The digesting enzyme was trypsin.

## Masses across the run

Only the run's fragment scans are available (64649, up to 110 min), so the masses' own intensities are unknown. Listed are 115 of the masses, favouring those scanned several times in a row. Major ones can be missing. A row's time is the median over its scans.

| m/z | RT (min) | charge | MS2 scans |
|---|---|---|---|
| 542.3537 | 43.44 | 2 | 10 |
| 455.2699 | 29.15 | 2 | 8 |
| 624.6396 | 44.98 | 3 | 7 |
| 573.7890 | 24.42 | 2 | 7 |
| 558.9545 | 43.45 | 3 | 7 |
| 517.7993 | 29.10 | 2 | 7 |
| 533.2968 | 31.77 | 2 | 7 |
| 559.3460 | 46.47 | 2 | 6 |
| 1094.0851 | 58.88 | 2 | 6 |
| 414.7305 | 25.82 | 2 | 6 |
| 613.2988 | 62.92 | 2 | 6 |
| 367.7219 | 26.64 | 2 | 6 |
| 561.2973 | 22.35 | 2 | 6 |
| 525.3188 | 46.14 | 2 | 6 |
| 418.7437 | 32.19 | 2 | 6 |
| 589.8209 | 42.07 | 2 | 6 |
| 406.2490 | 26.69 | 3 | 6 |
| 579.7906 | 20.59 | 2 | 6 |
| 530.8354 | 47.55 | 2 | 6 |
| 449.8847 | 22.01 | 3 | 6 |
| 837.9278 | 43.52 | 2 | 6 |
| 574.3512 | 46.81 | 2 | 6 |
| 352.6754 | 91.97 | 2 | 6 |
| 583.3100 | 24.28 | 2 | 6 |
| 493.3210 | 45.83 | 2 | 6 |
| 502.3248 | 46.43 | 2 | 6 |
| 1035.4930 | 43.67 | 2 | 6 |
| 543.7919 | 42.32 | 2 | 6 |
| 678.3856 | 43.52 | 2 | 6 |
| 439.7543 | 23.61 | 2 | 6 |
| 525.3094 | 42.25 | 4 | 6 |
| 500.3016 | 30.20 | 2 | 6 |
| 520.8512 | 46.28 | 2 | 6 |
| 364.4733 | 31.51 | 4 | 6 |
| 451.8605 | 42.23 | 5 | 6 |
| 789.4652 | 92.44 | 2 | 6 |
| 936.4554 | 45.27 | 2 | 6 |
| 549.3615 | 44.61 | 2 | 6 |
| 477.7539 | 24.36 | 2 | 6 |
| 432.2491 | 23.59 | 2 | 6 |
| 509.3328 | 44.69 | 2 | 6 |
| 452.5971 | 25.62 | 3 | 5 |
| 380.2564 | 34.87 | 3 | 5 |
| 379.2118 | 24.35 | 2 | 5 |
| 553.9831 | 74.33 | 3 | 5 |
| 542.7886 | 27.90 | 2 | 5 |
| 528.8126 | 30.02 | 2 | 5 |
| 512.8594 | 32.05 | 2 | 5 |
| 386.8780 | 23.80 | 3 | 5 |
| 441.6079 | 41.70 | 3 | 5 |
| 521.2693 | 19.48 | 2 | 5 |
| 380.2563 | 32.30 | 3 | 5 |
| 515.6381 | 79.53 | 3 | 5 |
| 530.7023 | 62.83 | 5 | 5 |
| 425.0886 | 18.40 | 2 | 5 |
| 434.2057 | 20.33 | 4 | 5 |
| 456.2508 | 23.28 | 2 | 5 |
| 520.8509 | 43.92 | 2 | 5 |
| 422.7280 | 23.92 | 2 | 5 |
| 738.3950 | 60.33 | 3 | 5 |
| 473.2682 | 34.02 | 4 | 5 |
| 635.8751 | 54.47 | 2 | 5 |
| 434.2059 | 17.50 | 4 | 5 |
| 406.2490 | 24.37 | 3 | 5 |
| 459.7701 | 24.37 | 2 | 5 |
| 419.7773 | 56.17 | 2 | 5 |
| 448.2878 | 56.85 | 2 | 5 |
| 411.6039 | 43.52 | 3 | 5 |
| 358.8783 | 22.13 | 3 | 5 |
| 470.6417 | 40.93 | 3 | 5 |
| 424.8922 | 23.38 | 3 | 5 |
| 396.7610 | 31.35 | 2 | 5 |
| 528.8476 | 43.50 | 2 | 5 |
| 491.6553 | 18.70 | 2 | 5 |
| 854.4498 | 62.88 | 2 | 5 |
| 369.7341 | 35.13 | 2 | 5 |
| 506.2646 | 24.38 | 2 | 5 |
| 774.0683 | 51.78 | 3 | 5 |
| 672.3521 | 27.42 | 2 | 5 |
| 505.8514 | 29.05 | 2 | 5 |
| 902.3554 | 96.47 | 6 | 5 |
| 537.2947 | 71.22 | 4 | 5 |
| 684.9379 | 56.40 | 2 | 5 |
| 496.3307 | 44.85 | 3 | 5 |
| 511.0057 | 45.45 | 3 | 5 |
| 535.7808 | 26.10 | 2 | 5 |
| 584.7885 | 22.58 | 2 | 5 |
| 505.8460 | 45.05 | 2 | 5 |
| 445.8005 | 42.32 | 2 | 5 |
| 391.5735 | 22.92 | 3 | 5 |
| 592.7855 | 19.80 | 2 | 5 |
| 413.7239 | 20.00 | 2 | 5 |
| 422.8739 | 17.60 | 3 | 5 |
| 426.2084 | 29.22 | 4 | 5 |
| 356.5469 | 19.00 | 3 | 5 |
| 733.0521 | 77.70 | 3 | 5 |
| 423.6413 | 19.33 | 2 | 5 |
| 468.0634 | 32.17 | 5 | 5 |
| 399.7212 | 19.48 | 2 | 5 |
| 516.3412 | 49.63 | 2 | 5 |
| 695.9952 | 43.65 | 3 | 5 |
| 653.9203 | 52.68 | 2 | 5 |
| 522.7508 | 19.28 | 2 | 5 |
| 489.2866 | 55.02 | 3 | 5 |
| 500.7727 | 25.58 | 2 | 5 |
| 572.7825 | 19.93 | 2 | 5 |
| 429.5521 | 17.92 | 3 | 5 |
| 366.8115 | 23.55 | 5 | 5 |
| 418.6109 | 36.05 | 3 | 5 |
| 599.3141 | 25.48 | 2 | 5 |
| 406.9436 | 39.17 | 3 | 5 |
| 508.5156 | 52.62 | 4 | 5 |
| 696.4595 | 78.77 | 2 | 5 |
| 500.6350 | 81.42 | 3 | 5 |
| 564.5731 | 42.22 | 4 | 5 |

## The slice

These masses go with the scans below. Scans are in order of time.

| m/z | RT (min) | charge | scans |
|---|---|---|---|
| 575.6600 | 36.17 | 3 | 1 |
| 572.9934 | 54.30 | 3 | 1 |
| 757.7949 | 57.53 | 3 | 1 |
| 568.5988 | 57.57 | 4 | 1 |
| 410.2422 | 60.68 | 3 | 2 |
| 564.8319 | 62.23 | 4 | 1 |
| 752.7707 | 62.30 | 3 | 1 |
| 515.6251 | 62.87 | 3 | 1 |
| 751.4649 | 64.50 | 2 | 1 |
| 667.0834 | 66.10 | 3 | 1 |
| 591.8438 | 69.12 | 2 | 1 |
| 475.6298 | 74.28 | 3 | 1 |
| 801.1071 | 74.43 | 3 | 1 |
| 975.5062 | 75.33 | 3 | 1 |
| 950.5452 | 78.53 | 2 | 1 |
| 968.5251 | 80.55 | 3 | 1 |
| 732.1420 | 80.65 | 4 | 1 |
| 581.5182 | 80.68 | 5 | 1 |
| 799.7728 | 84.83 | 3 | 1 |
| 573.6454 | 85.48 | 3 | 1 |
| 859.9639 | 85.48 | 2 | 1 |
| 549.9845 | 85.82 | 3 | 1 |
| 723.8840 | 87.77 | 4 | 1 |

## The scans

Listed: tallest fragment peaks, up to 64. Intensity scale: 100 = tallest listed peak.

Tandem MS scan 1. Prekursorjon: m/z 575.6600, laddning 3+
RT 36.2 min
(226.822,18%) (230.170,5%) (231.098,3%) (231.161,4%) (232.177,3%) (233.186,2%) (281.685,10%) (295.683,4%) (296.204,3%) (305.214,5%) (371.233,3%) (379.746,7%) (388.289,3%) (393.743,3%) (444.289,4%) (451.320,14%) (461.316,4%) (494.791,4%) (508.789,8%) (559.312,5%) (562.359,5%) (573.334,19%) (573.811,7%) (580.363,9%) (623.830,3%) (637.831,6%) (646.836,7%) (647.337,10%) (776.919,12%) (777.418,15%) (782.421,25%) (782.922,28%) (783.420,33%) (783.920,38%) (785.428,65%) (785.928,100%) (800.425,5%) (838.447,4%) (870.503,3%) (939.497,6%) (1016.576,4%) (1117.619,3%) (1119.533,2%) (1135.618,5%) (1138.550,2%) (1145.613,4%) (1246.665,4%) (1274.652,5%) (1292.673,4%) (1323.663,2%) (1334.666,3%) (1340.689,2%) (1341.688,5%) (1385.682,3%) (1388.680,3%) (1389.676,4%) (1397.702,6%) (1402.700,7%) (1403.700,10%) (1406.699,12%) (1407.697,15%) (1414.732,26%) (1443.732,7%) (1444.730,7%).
Peptide: (tmtpro)-REPVTEEEK(tmtpro)
Estimated confidence: secure
Next best: none found
Annotated peaks: b1^2 231.16, b2^2 295.68, cleaved tag 305.21, b4^2 393.74, y1 451.32, b1 461.32, b6^2 508.79, y7-H2O^2 559.31, a2 562.36, b2-NH3 573.33, y2 580.36, y8-H2O^2 623.83, b8^2 637.83, y4 838.45, b5-NH3 870.50, y5 939.50, b6 1016.58, a7 1117.62, y7 1135.62, b7 1145.61, a8 1246.67, b8 1274.65

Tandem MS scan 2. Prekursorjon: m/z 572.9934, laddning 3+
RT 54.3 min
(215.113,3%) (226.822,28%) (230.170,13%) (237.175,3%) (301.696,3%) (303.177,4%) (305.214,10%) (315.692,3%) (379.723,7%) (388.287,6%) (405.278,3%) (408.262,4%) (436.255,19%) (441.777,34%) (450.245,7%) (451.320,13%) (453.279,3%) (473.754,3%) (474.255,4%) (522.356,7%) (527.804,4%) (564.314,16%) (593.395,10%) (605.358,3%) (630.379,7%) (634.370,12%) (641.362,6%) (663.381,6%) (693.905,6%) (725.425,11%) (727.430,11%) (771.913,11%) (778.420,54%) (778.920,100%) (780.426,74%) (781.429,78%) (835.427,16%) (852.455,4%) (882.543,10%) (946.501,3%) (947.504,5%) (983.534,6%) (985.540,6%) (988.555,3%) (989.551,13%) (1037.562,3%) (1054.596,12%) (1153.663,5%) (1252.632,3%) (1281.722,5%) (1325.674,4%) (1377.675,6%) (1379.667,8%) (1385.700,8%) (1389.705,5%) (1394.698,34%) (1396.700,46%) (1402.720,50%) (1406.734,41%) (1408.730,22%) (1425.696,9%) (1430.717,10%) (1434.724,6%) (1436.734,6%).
Peptide: (tmtpro)-MQVGDK(tmtpro)FAGR
Estimated confidence: secure
Next best: none found
Annotated peaks: y2-NH3 215.11, y3 303.18, cleaved tag 305.21, a1 408.26, b1 436.26, y5^2 441.78, y4 450.25, y7^2 527.80, b2 564.31, b6^2 634.37, y9^2 641.36, b3 663.38, b5 835.43, y5 882.54, y7-NH3 1037.56, y7 1054.60, y8 1153.66, y9 1281.72

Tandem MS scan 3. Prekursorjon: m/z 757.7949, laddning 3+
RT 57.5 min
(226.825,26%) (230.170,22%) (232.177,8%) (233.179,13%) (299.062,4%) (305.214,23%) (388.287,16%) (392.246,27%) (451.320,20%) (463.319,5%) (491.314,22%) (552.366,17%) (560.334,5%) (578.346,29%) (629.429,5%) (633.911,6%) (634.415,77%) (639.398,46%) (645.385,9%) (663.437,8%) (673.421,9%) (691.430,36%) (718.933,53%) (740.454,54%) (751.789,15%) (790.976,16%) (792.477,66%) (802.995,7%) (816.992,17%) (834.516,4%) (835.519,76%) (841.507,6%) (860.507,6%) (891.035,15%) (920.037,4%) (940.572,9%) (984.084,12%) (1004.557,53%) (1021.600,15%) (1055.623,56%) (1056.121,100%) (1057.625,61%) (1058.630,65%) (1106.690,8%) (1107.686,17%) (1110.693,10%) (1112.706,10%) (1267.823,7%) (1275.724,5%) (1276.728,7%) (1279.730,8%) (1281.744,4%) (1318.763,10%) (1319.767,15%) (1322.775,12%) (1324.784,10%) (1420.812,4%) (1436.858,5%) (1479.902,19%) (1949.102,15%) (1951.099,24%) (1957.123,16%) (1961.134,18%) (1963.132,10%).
Peptide: (tmtpro)-SVSLTPDK(tmtpro)PVSTK(tmtpro)
Estimated confidence: secure
Next best: none found
Annotated peaks: cleaved tag 305.21, b1 392.25, y1 451.32, a2 463.32, b2 491.31, y2 552.37, b3-H2O 560.33, b3 578.35, K(tmtpro)PV internal 629.43, y6^2 634.42, y3 639.40, PDK(tmtpro) internal 645.39, a4 663.44, b4-H2O 673.42, b4 691.43, b8^2 718.93, y8^2 740.45, prec-H2O^3 751.79, y9^2 790.98, b5 792.48, b10^2 816.99, y5 835.52, PDK(tmtpro)PV internal 841.51, b11^2 860.51, y11^2 891.04, y12^2 940.57, b7 1004.56, y6 1267.82, b8 1436.86, y8 1479.90

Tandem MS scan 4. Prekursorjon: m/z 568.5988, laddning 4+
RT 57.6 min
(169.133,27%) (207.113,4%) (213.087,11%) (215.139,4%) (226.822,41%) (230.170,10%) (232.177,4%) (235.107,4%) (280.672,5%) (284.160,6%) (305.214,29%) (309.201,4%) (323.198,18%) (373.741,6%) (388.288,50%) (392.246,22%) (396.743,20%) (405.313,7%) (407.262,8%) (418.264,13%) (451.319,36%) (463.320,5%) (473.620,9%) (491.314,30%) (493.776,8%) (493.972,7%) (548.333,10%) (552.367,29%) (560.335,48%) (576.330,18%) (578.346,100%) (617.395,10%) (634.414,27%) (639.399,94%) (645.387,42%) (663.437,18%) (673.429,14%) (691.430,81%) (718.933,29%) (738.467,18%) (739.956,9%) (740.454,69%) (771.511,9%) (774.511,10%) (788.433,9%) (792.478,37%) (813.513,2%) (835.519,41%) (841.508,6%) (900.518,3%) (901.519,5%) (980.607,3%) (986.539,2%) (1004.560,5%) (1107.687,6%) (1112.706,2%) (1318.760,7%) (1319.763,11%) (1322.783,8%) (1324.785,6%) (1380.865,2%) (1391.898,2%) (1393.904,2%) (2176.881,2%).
Same neutral mass as scan 3, in a different charge state and at about the same time. Recurring here: that scan's b7, b8^2, y1, y2, y3, y5, y6^2 and y8^2.
Peptide: (tmtpro)-SVSLTPDK(tmtpro)PVSTK(tmtpro)
Estimated confidence: secure
Next best: none found
Annotated peaks: PD internal 213.09, LT internal 215.14, PVS internal 284.16, cleaved tag 305.21, b1 392.25, y5^2 418.26, y1 451.32, a2 463.32, b2 491.31, y8^3 493.97, DK(tmtpro) internal 548.33, y2 552.37, b3-H2O 560.34, b3 578.35, y6^2 634.41, y3 639.40, PDK(tmtpro) internal 645.39, a4 663.44, b4 691.43, b8^2 718.93, y4 738.47, y8^2 740.45, b5 792.48, y5 835.52, PDK(tmtpro)PV internal 841.51, b7-H2O 986.54, b7 1004.56

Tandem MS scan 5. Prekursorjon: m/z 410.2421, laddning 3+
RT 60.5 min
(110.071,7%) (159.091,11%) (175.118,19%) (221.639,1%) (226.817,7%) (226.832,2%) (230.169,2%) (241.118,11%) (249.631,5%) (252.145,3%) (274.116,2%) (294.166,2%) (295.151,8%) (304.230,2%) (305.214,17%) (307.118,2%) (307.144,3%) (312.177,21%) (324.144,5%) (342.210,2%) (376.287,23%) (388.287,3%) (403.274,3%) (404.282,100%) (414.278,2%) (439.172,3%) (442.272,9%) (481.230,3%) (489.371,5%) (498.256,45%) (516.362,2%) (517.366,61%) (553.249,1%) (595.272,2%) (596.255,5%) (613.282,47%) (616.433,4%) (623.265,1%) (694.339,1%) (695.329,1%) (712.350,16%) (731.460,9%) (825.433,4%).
Peptide: (tmtpro)-VLVDWHR
Estimated confidence: secure
Next best: none found
Annotated peaks: immonium H 110.07, immonium W 159.09, y1 175.12, y3-NH3^2 241.12, y3^2 249.63, y2-H2O 294.17, y2-NH3 295.15, cleaved tag 305.21, y4^2 307.14, y2 312.18, WH internal 324.14, a1 376.29, b1 404.28, DWH internal 439.17, y3-NH3 481.23, a2 489.37, y3 498.26, b2 517.37, y4-H2O 595.27, y4-NH3 596.26, y4 613.28, b3 616.43, y5-H2O 694.34, y5-NH3 695.33, y5 712.35, b4 731.46, y6 825.43

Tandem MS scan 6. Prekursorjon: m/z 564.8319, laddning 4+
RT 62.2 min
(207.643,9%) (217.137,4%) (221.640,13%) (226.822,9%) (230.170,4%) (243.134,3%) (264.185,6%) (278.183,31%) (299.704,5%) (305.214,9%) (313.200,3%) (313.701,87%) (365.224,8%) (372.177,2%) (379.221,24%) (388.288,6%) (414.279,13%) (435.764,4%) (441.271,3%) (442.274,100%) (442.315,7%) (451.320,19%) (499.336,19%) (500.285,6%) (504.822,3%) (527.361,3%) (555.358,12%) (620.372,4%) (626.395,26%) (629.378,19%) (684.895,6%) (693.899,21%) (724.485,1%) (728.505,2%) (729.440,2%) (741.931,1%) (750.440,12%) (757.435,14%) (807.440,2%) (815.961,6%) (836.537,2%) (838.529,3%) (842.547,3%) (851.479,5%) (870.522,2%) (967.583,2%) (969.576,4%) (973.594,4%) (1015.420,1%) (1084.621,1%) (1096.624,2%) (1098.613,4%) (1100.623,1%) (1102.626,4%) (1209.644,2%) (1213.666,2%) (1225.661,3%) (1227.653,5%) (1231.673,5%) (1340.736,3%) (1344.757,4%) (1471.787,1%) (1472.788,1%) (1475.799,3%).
Peptide: (tmtpro)-HIAMLEEMNK(tmtpro)K(tmtpro)
Estimated confidence: secure
Next best: none found
Annotated peaks: b1^2 221.64, LE internal 243.13, b2^2 278.18, cleaved tag 305.21, b3^2 313.70, LEE internal 372.18, b4^2 379.22, a1 414.28, b5^2 435.76, b1 442.27, y2^2 442.32, y1 451.32, y3^2 499.34, b6^2 500.29, a2 527.36, b2 555.36, y5-H2O^2 620.37, b3 626.40, y5^2 629.38, y6-H2O^2 684.90, y6^2 693.90, a4 729.44, y7-NH3^2 741.93, y7^2 750.44, b4 757.44, EMNK(tmtpro) internal 807.44, y8^2 815.96, y9^2 851.48, b5 870.52

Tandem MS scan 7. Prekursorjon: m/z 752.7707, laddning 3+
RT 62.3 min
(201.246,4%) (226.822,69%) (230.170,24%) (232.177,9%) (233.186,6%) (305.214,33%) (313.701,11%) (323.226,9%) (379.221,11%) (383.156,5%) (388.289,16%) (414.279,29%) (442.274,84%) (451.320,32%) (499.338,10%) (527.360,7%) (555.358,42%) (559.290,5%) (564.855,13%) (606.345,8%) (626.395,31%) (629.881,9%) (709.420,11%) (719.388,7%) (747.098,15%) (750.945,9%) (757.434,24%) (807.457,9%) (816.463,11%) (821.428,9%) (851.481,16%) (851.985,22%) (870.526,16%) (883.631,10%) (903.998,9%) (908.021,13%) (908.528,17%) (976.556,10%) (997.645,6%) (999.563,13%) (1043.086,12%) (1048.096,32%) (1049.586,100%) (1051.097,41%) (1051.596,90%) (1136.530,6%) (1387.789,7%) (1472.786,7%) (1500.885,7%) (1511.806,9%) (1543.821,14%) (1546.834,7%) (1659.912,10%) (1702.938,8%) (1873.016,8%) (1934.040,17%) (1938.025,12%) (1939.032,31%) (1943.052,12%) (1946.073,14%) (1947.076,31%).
Same neutral mass as scan 6, at another charge and at about the same time. The peaks in common include scan 6's b3, b3^2, b4, b4^2, b5, y1, y3^2 and y9^2.
Peptide: (tmtpro)-HIAMLEEMNK(tmtpro)K(tmtpro)
Estimated confidence: secure
Next best: none found
Annotated peaks: cleaved tag 305.21, b3^2 313.70, b4^2 379.22, a1 414.28, b1 442.27, y1 451.32, y3^2 499.34, a2 527.36, b2 555.36, y4^2 564.86, b3 626.40, prec-NH3^3 747.10, b4 757.43, y9^2 851.48, y9^2 isotope 851.99, b5 870.53, y10^2 908.02, y10^2 isotope 908.53, b6 999.56

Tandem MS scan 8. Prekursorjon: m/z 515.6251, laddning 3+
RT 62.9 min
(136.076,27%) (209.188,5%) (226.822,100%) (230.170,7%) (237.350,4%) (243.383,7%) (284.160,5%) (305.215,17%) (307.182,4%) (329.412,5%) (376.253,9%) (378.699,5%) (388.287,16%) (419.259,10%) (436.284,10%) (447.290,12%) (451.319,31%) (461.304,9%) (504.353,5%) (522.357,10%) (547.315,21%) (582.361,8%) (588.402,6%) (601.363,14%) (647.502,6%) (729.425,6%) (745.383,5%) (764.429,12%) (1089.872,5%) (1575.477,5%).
Peptide: no peptide assigned

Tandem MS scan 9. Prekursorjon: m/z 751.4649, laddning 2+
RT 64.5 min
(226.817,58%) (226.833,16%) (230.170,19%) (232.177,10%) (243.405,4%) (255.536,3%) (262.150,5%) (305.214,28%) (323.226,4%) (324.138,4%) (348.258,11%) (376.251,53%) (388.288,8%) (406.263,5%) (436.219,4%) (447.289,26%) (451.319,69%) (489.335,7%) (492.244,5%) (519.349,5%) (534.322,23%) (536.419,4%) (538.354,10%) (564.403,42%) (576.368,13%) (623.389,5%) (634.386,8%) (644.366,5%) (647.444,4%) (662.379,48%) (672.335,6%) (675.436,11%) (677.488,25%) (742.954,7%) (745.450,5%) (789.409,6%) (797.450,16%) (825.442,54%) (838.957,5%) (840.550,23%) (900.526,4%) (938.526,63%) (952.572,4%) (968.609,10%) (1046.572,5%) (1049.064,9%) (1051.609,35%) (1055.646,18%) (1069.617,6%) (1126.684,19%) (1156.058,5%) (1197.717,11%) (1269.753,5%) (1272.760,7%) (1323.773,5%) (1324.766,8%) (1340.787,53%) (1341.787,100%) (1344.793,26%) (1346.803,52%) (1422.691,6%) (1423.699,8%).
Peptide: (tmtpro)-AASQYLLK(tmtpro)
Estimated confidence: secure
Next best: none found
Annotated peaks: cleaved tag 305.21, a1 348.26, b1 376.25, b2 447.29, y1 451.32, SQYL internal 492.24, b3 534.32, y2 564.40, a4 634.39, b4-H2O 644.37, b4 662.38, y3 677.49, prec-NH3^2 742.95, a5 797.45, b5 825.44, y4 840.55, b6 938.53, y5 968.61, b7 1051.61, y6 1055.65, y7 1126.68

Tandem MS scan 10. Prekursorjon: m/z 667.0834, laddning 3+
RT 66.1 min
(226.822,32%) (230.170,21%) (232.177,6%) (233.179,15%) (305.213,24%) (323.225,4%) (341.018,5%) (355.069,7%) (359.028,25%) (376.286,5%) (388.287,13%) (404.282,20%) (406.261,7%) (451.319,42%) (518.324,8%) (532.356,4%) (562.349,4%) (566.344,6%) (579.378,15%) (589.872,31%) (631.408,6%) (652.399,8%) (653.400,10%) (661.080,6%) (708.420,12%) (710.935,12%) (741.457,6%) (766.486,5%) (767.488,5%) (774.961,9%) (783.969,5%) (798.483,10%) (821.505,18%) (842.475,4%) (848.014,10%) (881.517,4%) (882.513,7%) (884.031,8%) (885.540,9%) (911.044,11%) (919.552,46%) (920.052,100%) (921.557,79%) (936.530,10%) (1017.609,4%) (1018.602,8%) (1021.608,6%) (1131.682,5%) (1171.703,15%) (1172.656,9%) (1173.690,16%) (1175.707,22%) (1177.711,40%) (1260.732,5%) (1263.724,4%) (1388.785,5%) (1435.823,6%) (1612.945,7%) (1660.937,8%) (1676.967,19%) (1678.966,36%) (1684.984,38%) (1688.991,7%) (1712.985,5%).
Peptide: (tmtpro)-VNLK(tmtpro)DLEQK(tmtpro)
Estimated confidence: secure
Next best: none found
Annotated peaks: cleaved tag 305.21, a1 376.29, b1 404.28, y1 451.32, b2 518.32, b4^2 532.36, y2-NH3 562.35, y2 579.38, b5^2 589.87, b3 631.41, prec-H2O^3 661.08, y3 708.42, b7^2 710.94, y7^2 741.46, b8^2 774.96, y8^2 798.48, y4 821.51, y5 936.53

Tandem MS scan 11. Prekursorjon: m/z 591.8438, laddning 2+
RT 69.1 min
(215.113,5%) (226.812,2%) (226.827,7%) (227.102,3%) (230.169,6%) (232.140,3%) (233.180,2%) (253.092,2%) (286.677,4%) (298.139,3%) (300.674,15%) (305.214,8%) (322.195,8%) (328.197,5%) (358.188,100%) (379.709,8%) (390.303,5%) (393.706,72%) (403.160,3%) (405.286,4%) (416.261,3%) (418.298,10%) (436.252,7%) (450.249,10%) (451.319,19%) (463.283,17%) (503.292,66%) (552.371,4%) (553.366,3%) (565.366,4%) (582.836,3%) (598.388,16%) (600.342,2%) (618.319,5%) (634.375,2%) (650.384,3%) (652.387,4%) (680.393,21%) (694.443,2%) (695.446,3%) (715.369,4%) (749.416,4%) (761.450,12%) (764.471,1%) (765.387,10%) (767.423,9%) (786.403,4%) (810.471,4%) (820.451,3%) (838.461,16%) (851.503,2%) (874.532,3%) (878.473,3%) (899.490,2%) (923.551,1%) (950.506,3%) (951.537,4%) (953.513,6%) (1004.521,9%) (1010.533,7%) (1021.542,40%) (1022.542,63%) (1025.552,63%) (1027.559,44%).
Peptide: (tmtpro)-IFDSALGR
Estimated confidence: secure
Next best: none found
Annotated peaks: y2-NH3 215.11, y2 232.14, cleaved tag 305.21, y3-NH3 328.20, a1 390.30, y4 416.26, b1 418.30, y5 503.29, b2 565.37, prec-H2O^2 582.84, y6 618.32, b3 680.39, b4-H2O 749.42, y7 765.39, b4 767.42, a5 810.47, b5-H2O 820.45, b5 838.46, a6 923.55, b6 951.54
Likely interfering peptide: (tmtpro)-SAHDALIYFK(tmtpro)/3 at m/z 591.68, with y1 451.32, b2 463.28, y2 598.39, b3 600.34, b4 715.37, y3 761.45, b5 786.40, y4 874.53, b6 899.49

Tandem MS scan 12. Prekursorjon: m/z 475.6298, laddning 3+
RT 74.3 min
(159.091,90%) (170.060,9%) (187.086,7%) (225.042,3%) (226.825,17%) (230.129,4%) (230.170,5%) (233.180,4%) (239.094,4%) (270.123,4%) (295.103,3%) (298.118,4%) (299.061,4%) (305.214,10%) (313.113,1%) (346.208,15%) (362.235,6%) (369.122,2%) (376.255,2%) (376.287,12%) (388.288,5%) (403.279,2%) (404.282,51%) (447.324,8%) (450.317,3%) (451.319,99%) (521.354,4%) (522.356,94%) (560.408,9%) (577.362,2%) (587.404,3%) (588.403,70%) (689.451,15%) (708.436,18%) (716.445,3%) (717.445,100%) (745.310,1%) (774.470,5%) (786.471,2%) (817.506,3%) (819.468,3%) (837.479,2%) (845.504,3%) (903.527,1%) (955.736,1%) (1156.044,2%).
Peptide: (tmtpro)-VALEWAK(tmtpro)
Estimated confidence: secure
Next best: none found
Annotated peaks: immonium W 159.09, cleaved tag 305.21, y3-NH3^2 346.21, a1 376.29, b1 404.28, a2 447.32, y1 451.32, y2 522.36, a3 560.41, b3 588.40, a4 689.45, y3 708.44, b4 717.45, y4-H2O 819.47, y4 837.48, b5 903.53

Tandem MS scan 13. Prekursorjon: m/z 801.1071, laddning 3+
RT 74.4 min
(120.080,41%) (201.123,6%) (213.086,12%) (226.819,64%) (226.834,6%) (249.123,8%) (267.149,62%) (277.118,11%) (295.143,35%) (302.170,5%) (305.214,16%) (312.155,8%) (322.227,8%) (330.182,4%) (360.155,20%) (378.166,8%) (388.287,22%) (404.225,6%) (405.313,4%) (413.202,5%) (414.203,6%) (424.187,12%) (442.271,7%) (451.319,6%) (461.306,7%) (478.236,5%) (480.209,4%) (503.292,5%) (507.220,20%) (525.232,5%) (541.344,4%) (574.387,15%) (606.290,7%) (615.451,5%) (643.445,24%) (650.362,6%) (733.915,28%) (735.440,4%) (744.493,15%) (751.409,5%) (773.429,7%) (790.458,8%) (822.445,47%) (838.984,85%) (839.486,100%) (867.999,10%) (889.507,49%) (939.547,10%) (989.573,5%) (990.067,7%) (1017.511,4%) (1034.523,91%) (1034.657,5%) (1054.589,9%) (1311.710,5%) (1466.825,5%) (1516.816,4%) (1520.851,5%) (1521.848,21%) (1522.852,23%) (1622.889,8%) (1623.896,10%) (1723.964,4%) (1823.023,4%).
Peptide: FFETVTPIK(tmtpro)PDATFVTQR
Estimated confidence: secure
Next best: none found
Annotated peaks: immonium F 120.08, TV internal 201.12, PD internal 213.09, TF internal 249.12, a2 267.15, FE internal 277.12, b2 295.14, TVT internal 302.17, cleaved tag 305.21, FET-H2O internal 360.16, FET internal 378.17, y3 404.23, b3 424.19, y4 503.29, b4-H2O 507.22, b4 525.23, b5-H2O 606.29, PIK(tmtpro) internal 643.45, y5 650.36, y10^2 733.92, TPIK(tmtpro) internal 744.49, y6 751.41, y11^2 790.46, y7 822.45, y12^2 838.98, y12^2 isotope 839.49, y13^2 889.51, y15^2 989.57, y15^2 isotope 990.07, y9 1034.52, y10 1466.83

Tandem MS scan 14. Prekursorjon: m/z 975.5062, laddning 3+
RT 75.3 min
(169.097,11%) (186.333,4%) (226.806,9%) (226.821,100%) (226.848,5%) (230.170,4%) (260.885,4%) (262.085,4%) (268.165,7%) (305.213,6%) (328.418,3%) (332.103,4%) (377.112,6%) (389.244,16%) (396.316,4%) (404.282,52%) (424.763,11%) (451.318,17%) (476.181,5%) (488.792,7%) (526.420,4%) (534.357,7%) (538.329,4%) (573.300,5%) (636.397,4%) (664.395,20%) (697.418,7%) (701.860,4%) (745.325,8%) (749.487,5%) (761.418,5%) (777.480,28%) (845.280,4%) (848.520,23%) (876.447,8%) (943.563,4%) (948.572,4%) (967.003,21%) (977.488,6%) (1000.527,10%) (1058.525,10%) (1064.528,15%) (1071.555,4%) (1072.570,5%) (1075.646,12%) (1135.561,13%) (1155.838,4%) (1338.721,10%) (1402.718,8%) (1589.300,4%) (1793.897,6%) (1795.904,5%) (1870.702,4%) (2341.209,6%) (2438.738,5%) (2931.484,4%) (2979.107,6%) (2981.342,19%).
Peptide: (tmtpro)-VPYIAQVM(ox)NDAPAVASTDYM(ox)K(tmtpro)
Estimated confidence: secure
Next best: none found
Annotated peaks: PAV internal 268.17, cleaved tag 305.21, M(ox)ND internal 377.11, b1 404.28, y1 451.32, VM(ox)ND internal 476.18, y2-CH4SO 534.36, PYIAQ internal 573.30, a3 636.40, b3 664.40, y3-CH4SO 697.42, y10^2 701.86, a4 749.49, y3 761.42, b4 777.48, b5 848.52, y4 876.45, y5 977.49, y6-CH4SO 1000.53, y6 1064.53, y7-CH4SO 1071.56, b7 1075.65, y7 1135.56, y10-CH4SO 1338.72, y10 1402.72

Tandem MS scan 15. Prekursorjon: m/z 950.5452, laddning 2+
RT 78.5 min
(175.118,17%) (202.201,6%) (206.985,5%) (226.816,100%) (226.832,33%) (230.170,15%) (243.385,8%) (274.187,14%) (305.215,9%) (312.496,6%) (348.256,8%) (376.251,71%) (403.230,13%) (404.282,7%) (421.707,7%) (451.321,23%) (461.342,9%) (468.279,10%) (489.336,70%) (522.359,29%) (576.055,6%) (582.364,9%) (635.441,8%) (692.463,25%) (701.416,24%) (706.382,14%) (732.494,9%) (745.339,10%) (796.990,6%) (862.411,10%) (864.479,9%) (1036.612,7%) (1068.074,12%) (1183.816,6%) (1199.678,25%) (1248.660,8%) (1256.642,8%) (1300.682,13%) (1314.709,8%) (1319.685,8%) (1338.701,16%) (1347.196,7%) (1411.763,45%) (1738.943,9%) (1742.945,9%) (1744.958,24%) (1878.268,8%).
Peptide: (tmtpro)-AIPN(deam)YNVMGLAK(tmtpro)
Estimated confidence: secure
Next best: none found
Annotated peaks: cleaved tag 305.22, a1 348.26, b1 376.25, y1 451.32, a2 461.34, b2 489.34, y2 522.36, y3 635.44, y4 692.46, b4 701.42, y10^2 706.38, b5 864.48, y7 1036.61, y8 1199.68, y9 1314.71, y10 1411.76

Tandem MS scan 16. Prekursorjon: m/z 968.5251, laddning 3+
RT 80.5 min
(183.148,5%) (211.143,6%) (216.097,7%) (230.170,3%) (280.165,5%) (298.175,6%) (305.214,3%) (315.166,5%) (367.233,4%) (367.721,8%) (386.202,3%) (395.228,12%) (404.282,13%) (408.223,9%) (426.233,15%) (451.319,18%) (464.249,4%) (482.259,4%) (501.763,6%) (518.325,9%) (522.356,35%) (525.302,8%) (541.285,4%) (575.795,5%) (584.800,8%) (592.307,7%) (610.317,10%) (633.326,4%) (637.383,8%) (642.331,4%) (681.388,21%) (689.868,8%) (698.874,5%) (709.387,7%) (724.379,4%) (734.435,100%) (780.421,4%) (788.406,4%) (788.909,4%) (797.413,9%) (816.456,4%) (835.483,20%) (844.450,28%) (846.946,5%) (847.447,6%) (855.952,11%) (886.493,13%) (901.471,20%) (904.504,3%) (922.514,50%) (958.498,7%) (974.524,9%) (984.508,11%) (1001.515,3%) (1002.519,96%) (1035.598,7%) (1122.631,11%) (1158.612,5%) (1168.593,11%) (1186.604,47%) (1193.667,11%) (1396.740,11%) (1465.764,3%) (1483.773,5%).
Peptide: (tmtpro)-VNYYGTPSPLSQVASISTPDAK(tmtpro)
Estimated confidence: secure
Next best: none found
Annotated peaks: PL-CO internal 183.15, PL internal 211.14, SQ internal 216.10, SPL-H2O internal 280.17, SPL internal 298.18, cleaved tag 305.21, SQV internal 315.17, y4^2 367.72, SQVA internal 386.20, PSPL internal 395.23, b1 404.28, PLSQ internal 426.23, y1 451.32, PSPLS internal 482.26, b2 518.33, y2 522.36, PLSQV internal 525.30, PSPLSQ internal 610.32, y3 637.38, b3 681.39, y4 734.44, a4 816.46, y5 835.48, b4 844.45, b5 901.47, y6-H2O 904.50, y6 922.51, a6 974.52, b6-H2O 984.51, b6 1002.52, y7 1035.60, y8 1122.63, a8 1158.61, b8-H2O 1168.59, b8 1186.60, y9 1193.67, b10 1396.74, b11-H2O 1465.76, b11 1483.77

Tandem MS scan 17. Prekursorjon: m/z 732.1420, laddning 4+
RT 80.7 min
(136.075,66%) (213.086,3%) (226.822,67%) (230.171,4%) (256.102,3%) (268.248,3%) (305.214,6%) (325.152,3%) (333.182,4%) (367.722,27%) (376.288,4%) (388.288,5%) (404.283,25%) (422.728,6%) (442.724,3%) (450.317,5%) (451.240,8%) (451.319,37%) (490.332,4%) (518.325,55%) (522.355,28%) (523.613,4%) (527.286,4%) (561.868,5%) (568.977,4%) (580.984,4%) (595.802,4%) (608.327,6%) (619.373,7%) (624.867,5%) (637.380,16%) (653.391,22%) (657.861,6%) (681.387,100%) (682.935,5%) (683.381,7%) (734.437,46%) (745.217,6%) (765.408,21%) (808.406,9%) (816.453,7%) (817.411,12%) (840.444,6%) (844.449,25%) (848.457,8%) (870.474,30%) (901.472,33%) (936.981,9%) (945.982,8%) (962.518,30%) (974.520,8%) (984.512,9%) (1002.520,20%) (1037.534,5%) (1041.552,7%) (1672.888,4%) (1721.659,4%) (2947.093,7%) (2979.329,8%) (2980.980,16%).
Peptide: not identified

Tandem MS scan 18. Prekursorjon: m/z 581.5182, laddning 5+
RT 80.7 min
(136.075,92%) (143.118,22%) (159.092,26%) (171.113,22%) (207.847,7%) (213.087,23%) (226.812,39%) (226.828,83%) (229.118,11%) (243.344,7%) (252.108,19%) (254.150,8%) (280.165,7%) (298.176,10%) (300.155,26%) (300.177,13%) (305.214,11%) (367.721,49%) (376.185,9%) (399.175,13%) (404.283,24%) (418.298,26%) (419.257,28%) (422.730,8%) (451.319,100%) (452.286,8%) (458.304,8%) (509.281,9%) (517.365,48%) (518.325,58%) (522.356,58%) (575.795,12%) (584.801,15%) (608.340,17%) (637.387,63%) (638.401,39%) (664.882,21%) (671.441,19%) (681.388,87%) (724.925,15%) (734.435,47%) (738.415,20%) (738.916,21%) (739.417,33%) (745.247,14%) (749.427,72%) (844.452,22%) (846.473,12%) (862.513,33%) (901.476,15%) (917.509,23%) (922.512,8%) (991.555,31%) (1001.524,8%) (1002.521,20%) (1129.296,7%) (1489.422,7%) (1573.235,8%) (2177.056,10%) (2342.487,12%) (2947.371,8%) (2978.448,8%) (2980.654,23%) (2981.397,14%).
The same neutral mass as scan 16, at another charge and at about the same time. The peaks in common include scan 16's b5, b6, y1, y2, y3, y4, y4^2 and y6.
Peptide: (tmtpro)-VNYYGTPSPLSQVASISTPDAK(tmtpro)
Estimated confidence: secure
Next best: none found
Annotated peaks: immonium Y 136.08, SPL-H2O internal 280.17, SPL internal 298.18, cleaved tag 305.21, y4^2 367.72, b1 404.28, y1 451.32, b2 518.33, y2 522.36, y3 637.39, b3 681.39, y4 734.44, b4 844.45, b5 901.48, y6 922.51, b6 1002.52

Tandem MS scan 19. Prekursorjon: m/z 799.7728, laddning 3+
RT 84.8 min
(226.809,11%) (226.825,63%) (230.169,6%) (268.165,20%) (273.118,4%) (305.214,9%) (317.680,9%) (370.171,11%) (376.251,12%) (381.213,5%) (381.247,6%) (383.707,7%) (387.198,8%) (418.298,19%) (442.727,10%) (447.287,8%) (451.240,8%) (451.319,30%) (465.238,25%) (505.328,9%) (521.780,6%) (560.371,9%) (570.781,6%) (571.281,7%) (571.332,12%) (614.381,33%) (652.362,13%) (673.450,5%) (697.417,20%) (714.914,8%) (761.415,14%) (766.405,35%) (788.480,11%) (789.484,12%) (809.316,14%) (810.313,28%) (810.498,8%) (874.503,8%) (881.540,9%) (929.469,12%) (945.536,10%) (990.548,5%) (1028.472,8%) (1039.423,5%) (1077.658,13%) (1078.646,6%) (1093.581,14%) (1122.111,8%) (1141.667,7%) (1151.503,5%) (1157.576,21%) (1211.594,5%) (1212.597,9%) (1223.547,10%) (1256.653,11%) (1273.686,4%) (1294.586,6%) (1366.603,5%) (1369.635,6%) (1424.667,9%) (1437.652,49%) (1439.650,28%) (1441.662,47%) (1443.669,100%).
Peptide: (tmtpro)-ISM(ox)NYLDVPVALM(ox)YK(tmtpro)
Estimated confidence: secure
Next best: none found
Annotated peaks: PVA internal 268.17, cleaved tag 305.21, y3^2 381.21, PVAL internal 381.25, b1 418.30, y1 451.32, b2 505.33, y7^2 571.33, y2 614.38, b3 652.36, y3-CH4SO 697.42, y3 761.42, b4 766.41, y4-CH4SO 810.50, y4 874.50, y5-CH4SO 881.54, b5 929.47, y5 945.54, y7-CH4SO 1077.66, b7-CH4SO 1093.58, b7 1157.58, b8 1256.65

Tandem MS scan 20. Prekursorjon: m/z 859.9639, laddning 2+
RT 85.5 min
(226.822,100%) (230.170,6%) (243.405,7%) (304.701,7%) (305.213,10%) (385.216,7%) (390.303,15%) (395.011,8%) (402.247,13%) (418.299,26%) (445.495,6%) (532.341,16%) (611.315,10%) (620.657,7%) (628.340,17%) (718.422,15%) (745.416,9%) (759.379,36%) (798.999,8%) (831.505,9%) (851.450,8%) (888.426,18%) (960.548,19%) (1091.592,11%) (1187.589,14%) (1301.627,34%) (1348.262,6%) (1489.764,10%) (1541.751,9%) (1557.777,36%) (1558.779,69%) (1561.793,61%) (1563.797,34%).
Peptide: (tmtpro)-INWLEMPENIR
Estimated confidence: secure
Next best: none found
Annotated peaks: cleaved tag 305.21, y3-NH3 385.22, a1 390.30, y3 402.25, b1 418.30, b2 532.34, y5-NH3 611.32, y5 628.34, b3 718.42, y6 759.38, b4 831.51, prec-NH3^2 851.45, y7 888.43, b5 960.55, b6 1091.59, y9 1187.59, y10 1301.63

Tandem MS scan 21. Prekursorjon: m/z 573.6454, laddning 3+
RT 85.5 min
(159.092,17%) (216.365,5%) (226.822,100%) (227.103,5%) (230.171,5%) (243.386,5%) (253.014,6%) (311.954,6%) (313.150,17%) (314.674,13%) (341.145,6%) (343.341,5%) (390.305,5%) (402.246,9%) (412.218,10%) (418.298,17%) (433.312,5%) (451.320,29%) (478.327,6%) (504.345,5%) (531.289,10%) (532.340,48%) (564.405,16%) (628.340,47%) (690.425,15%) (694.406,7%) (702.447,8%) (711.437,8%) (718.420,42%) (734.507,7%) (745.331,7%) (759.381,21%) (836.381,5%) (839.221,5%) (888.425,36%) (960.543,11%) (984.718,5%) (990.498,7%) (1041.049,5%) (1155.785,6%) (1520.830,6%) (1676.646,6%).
Same neutral mass as scan 20, at another charge and at about the same time. The peaks in common include scan 20's b1, b2, b3, b5, y3, y5, y6 and y7.
Peptide: (tmtpro)-INWLEMPENIR
Estimated confidence: secure
Next best: none found
Annotated peaks: immonium W 159.09, PE internal 227.10, y5^2 314.67, PEN internal 341.15, a1 390.31, y3 402.25, b1 418.30, a2 504.35, y4 531.29, b2 532.34, y5 628.34, a3 690.43, b3 718.42, y6 759.38, y7 888.43, b5 960.54

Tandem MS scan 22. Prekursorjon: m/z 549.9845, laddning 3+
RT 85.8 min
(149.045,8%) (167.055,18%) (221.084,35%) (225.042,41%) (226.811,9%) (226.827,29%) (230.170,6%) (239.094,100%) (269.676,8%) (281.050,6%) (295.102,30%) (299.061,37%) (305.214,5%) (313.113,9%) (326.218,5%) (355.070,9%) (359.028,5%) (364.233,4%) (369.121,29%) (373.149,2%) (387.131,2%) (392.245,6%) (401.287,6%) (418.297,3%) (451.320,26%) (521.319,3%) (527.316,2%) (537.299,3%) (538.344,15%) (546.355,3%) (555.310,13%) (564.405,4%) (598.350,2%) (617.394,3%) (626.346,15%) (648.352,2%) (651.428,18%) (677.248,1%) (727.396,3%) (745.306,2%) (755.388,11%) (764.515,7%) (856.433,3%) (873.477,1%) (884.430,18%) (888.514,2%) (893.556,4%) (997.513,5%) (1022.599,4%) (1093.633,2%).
Peptide: (tmtpro)-SYAEEILHLIR
Estimated confidence: secure
Next best: none found
Annotated peaks: y4^2 269.68, cleaved tag 305.21, y5^2 326.22, ILH internal 364.23, b1 392.25, y3 401.29, y4-NH3 521.32, a2 527.32, b2-H2O 537.30, y4 538.34, b2 555.31, a3 598.35, b3 626.35, y5 651.43, a4 727.40, b4 755.39, y6 764.52, a5 856.43, b5 884.43, y7 893.56, b6 997.51, y8 1022.60, y9 1093.63

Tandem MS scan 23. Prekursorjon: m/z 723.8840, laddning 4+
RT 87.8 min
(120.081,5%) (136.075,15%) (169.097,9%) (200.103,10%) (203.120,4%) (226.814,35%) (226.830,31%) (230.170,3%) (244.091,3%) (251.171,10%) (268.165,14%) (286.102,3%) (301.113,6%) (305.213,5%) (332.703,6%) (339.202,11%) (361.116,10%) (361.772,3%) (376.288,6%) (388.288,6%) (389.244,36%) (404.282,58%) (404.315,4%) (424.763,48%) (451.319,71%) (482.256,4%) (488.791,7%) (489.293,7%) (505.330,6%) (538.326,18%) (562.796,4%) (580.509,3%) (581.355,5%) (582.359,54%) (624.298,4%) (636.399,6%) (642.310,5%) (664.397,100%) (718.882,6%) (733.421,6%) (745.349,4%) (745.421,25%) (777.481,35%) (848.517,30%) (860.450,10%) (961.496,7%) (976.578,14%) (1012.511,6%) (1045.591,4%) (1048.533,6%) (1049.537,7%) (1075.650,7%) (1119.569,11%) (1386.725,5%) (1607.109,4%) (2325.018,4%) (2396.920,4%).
Compared with scan 14, the neutral mass is about 31.99 Da lighter. Recurring here: that scan's b1, b3, b4, b5, b7 and y1.
Peptide: (tmtpro)-VPYIAQVMNDAPAVASTDYMK(tmtpro)
Estimated confidence: secure
Next best: none found
Annotated peaks: immonium Y 136.08, AP internal 169.10, AQ internal 200.10, PAV internal 268.17, NDA internal 301.11, cleaved tag 305.21, APAV internal 339.20, MND internal 361.12, a1 376.29, b1 404.28, y1 451.32, y2 582.36, a3 636.40, b3 664.40, y3 745.42, b4 777.48, b5 848.52, y4 860.45, y5 961.50, b6 976.58, y6 1048.53, y6 isotope 1049.54, b7 1075.65, y7 1119.57, y10 1386.73

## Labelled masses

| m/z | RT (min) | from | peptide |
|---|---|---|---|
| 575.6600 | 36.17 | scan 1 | (tmtpro)-REPVTEEEK(tmtpro) |
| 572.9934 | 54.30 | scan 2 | (tmtpro)-MQVGDK(tmtpro)FAGR |
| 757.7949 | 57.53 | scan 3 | (tmtpro)-SVSLTPDK(tmtpro)PVSTK(tmtpro) |
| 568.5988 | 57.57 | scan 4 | (tmtpro)-SVSLTPDK(tmtpro)PVSTK(tmtpro) |
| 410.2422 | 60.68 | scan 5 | (tmtpro)-VLVDWHR |
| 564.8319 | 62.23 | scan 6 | (tmtpro)-HIAMLEEMNK(tmtpro)K(tmtpro) |
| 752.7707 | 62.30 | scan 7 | (tmtpro)-HIAMLEEMNK(tmtpro)K(tmtpro) |
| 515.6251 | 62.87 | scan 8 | no label |
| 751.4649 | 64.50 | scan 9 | (tmtpro)-AASQYLLK(tmtpro) |
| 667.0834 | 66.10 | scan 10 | (tmtpro)-VNLK(tmtpro)DLEQK(tmtpro) |
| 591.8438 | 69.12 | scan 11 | (tmtpro)-IFDSALGR |
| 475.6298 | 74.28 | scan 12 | (tmtpro)-VALEWAK(tmtpro) |
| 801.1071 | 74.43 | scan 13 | FFETVTPIK(tmtpro)PDATFVTQR |
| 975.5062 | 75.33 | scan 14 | (tmtpro)-VPYIAQVM(ox)NDAPAVASTDYM(ox)K(tmtpro) |
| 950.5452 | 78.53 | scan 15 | (tmtpro)-AIPN(deam)YNVMGLAK(tmtpro) |
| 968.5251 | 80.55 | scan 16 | (tmtpro)-VNYYGTPSPLSQVASISTPDAK(tmtpro) |
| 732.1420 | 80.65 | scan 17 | no label |
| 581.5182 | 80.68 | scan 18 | (tmtpro)-VNYYGTPSPLSQVASISTPDAK(tmtpro) |
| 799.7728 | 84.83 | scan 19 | (tmtpro)-ISM(ox)NYLDVPVALM(ox)YK(tmtpro) |
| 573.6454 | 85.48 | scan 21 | (tmtpro)-INWLEMPENIR |
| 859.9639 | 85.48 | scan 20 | (tmtpro)-INWLEMPENIR |
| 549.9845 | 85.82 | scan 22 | (tmtpro)-SYAEEILHLIR |
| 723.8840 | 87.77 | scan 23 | (tmtpro)-VPYIAQVMNDAPAVASTDYMK(tmtpro) |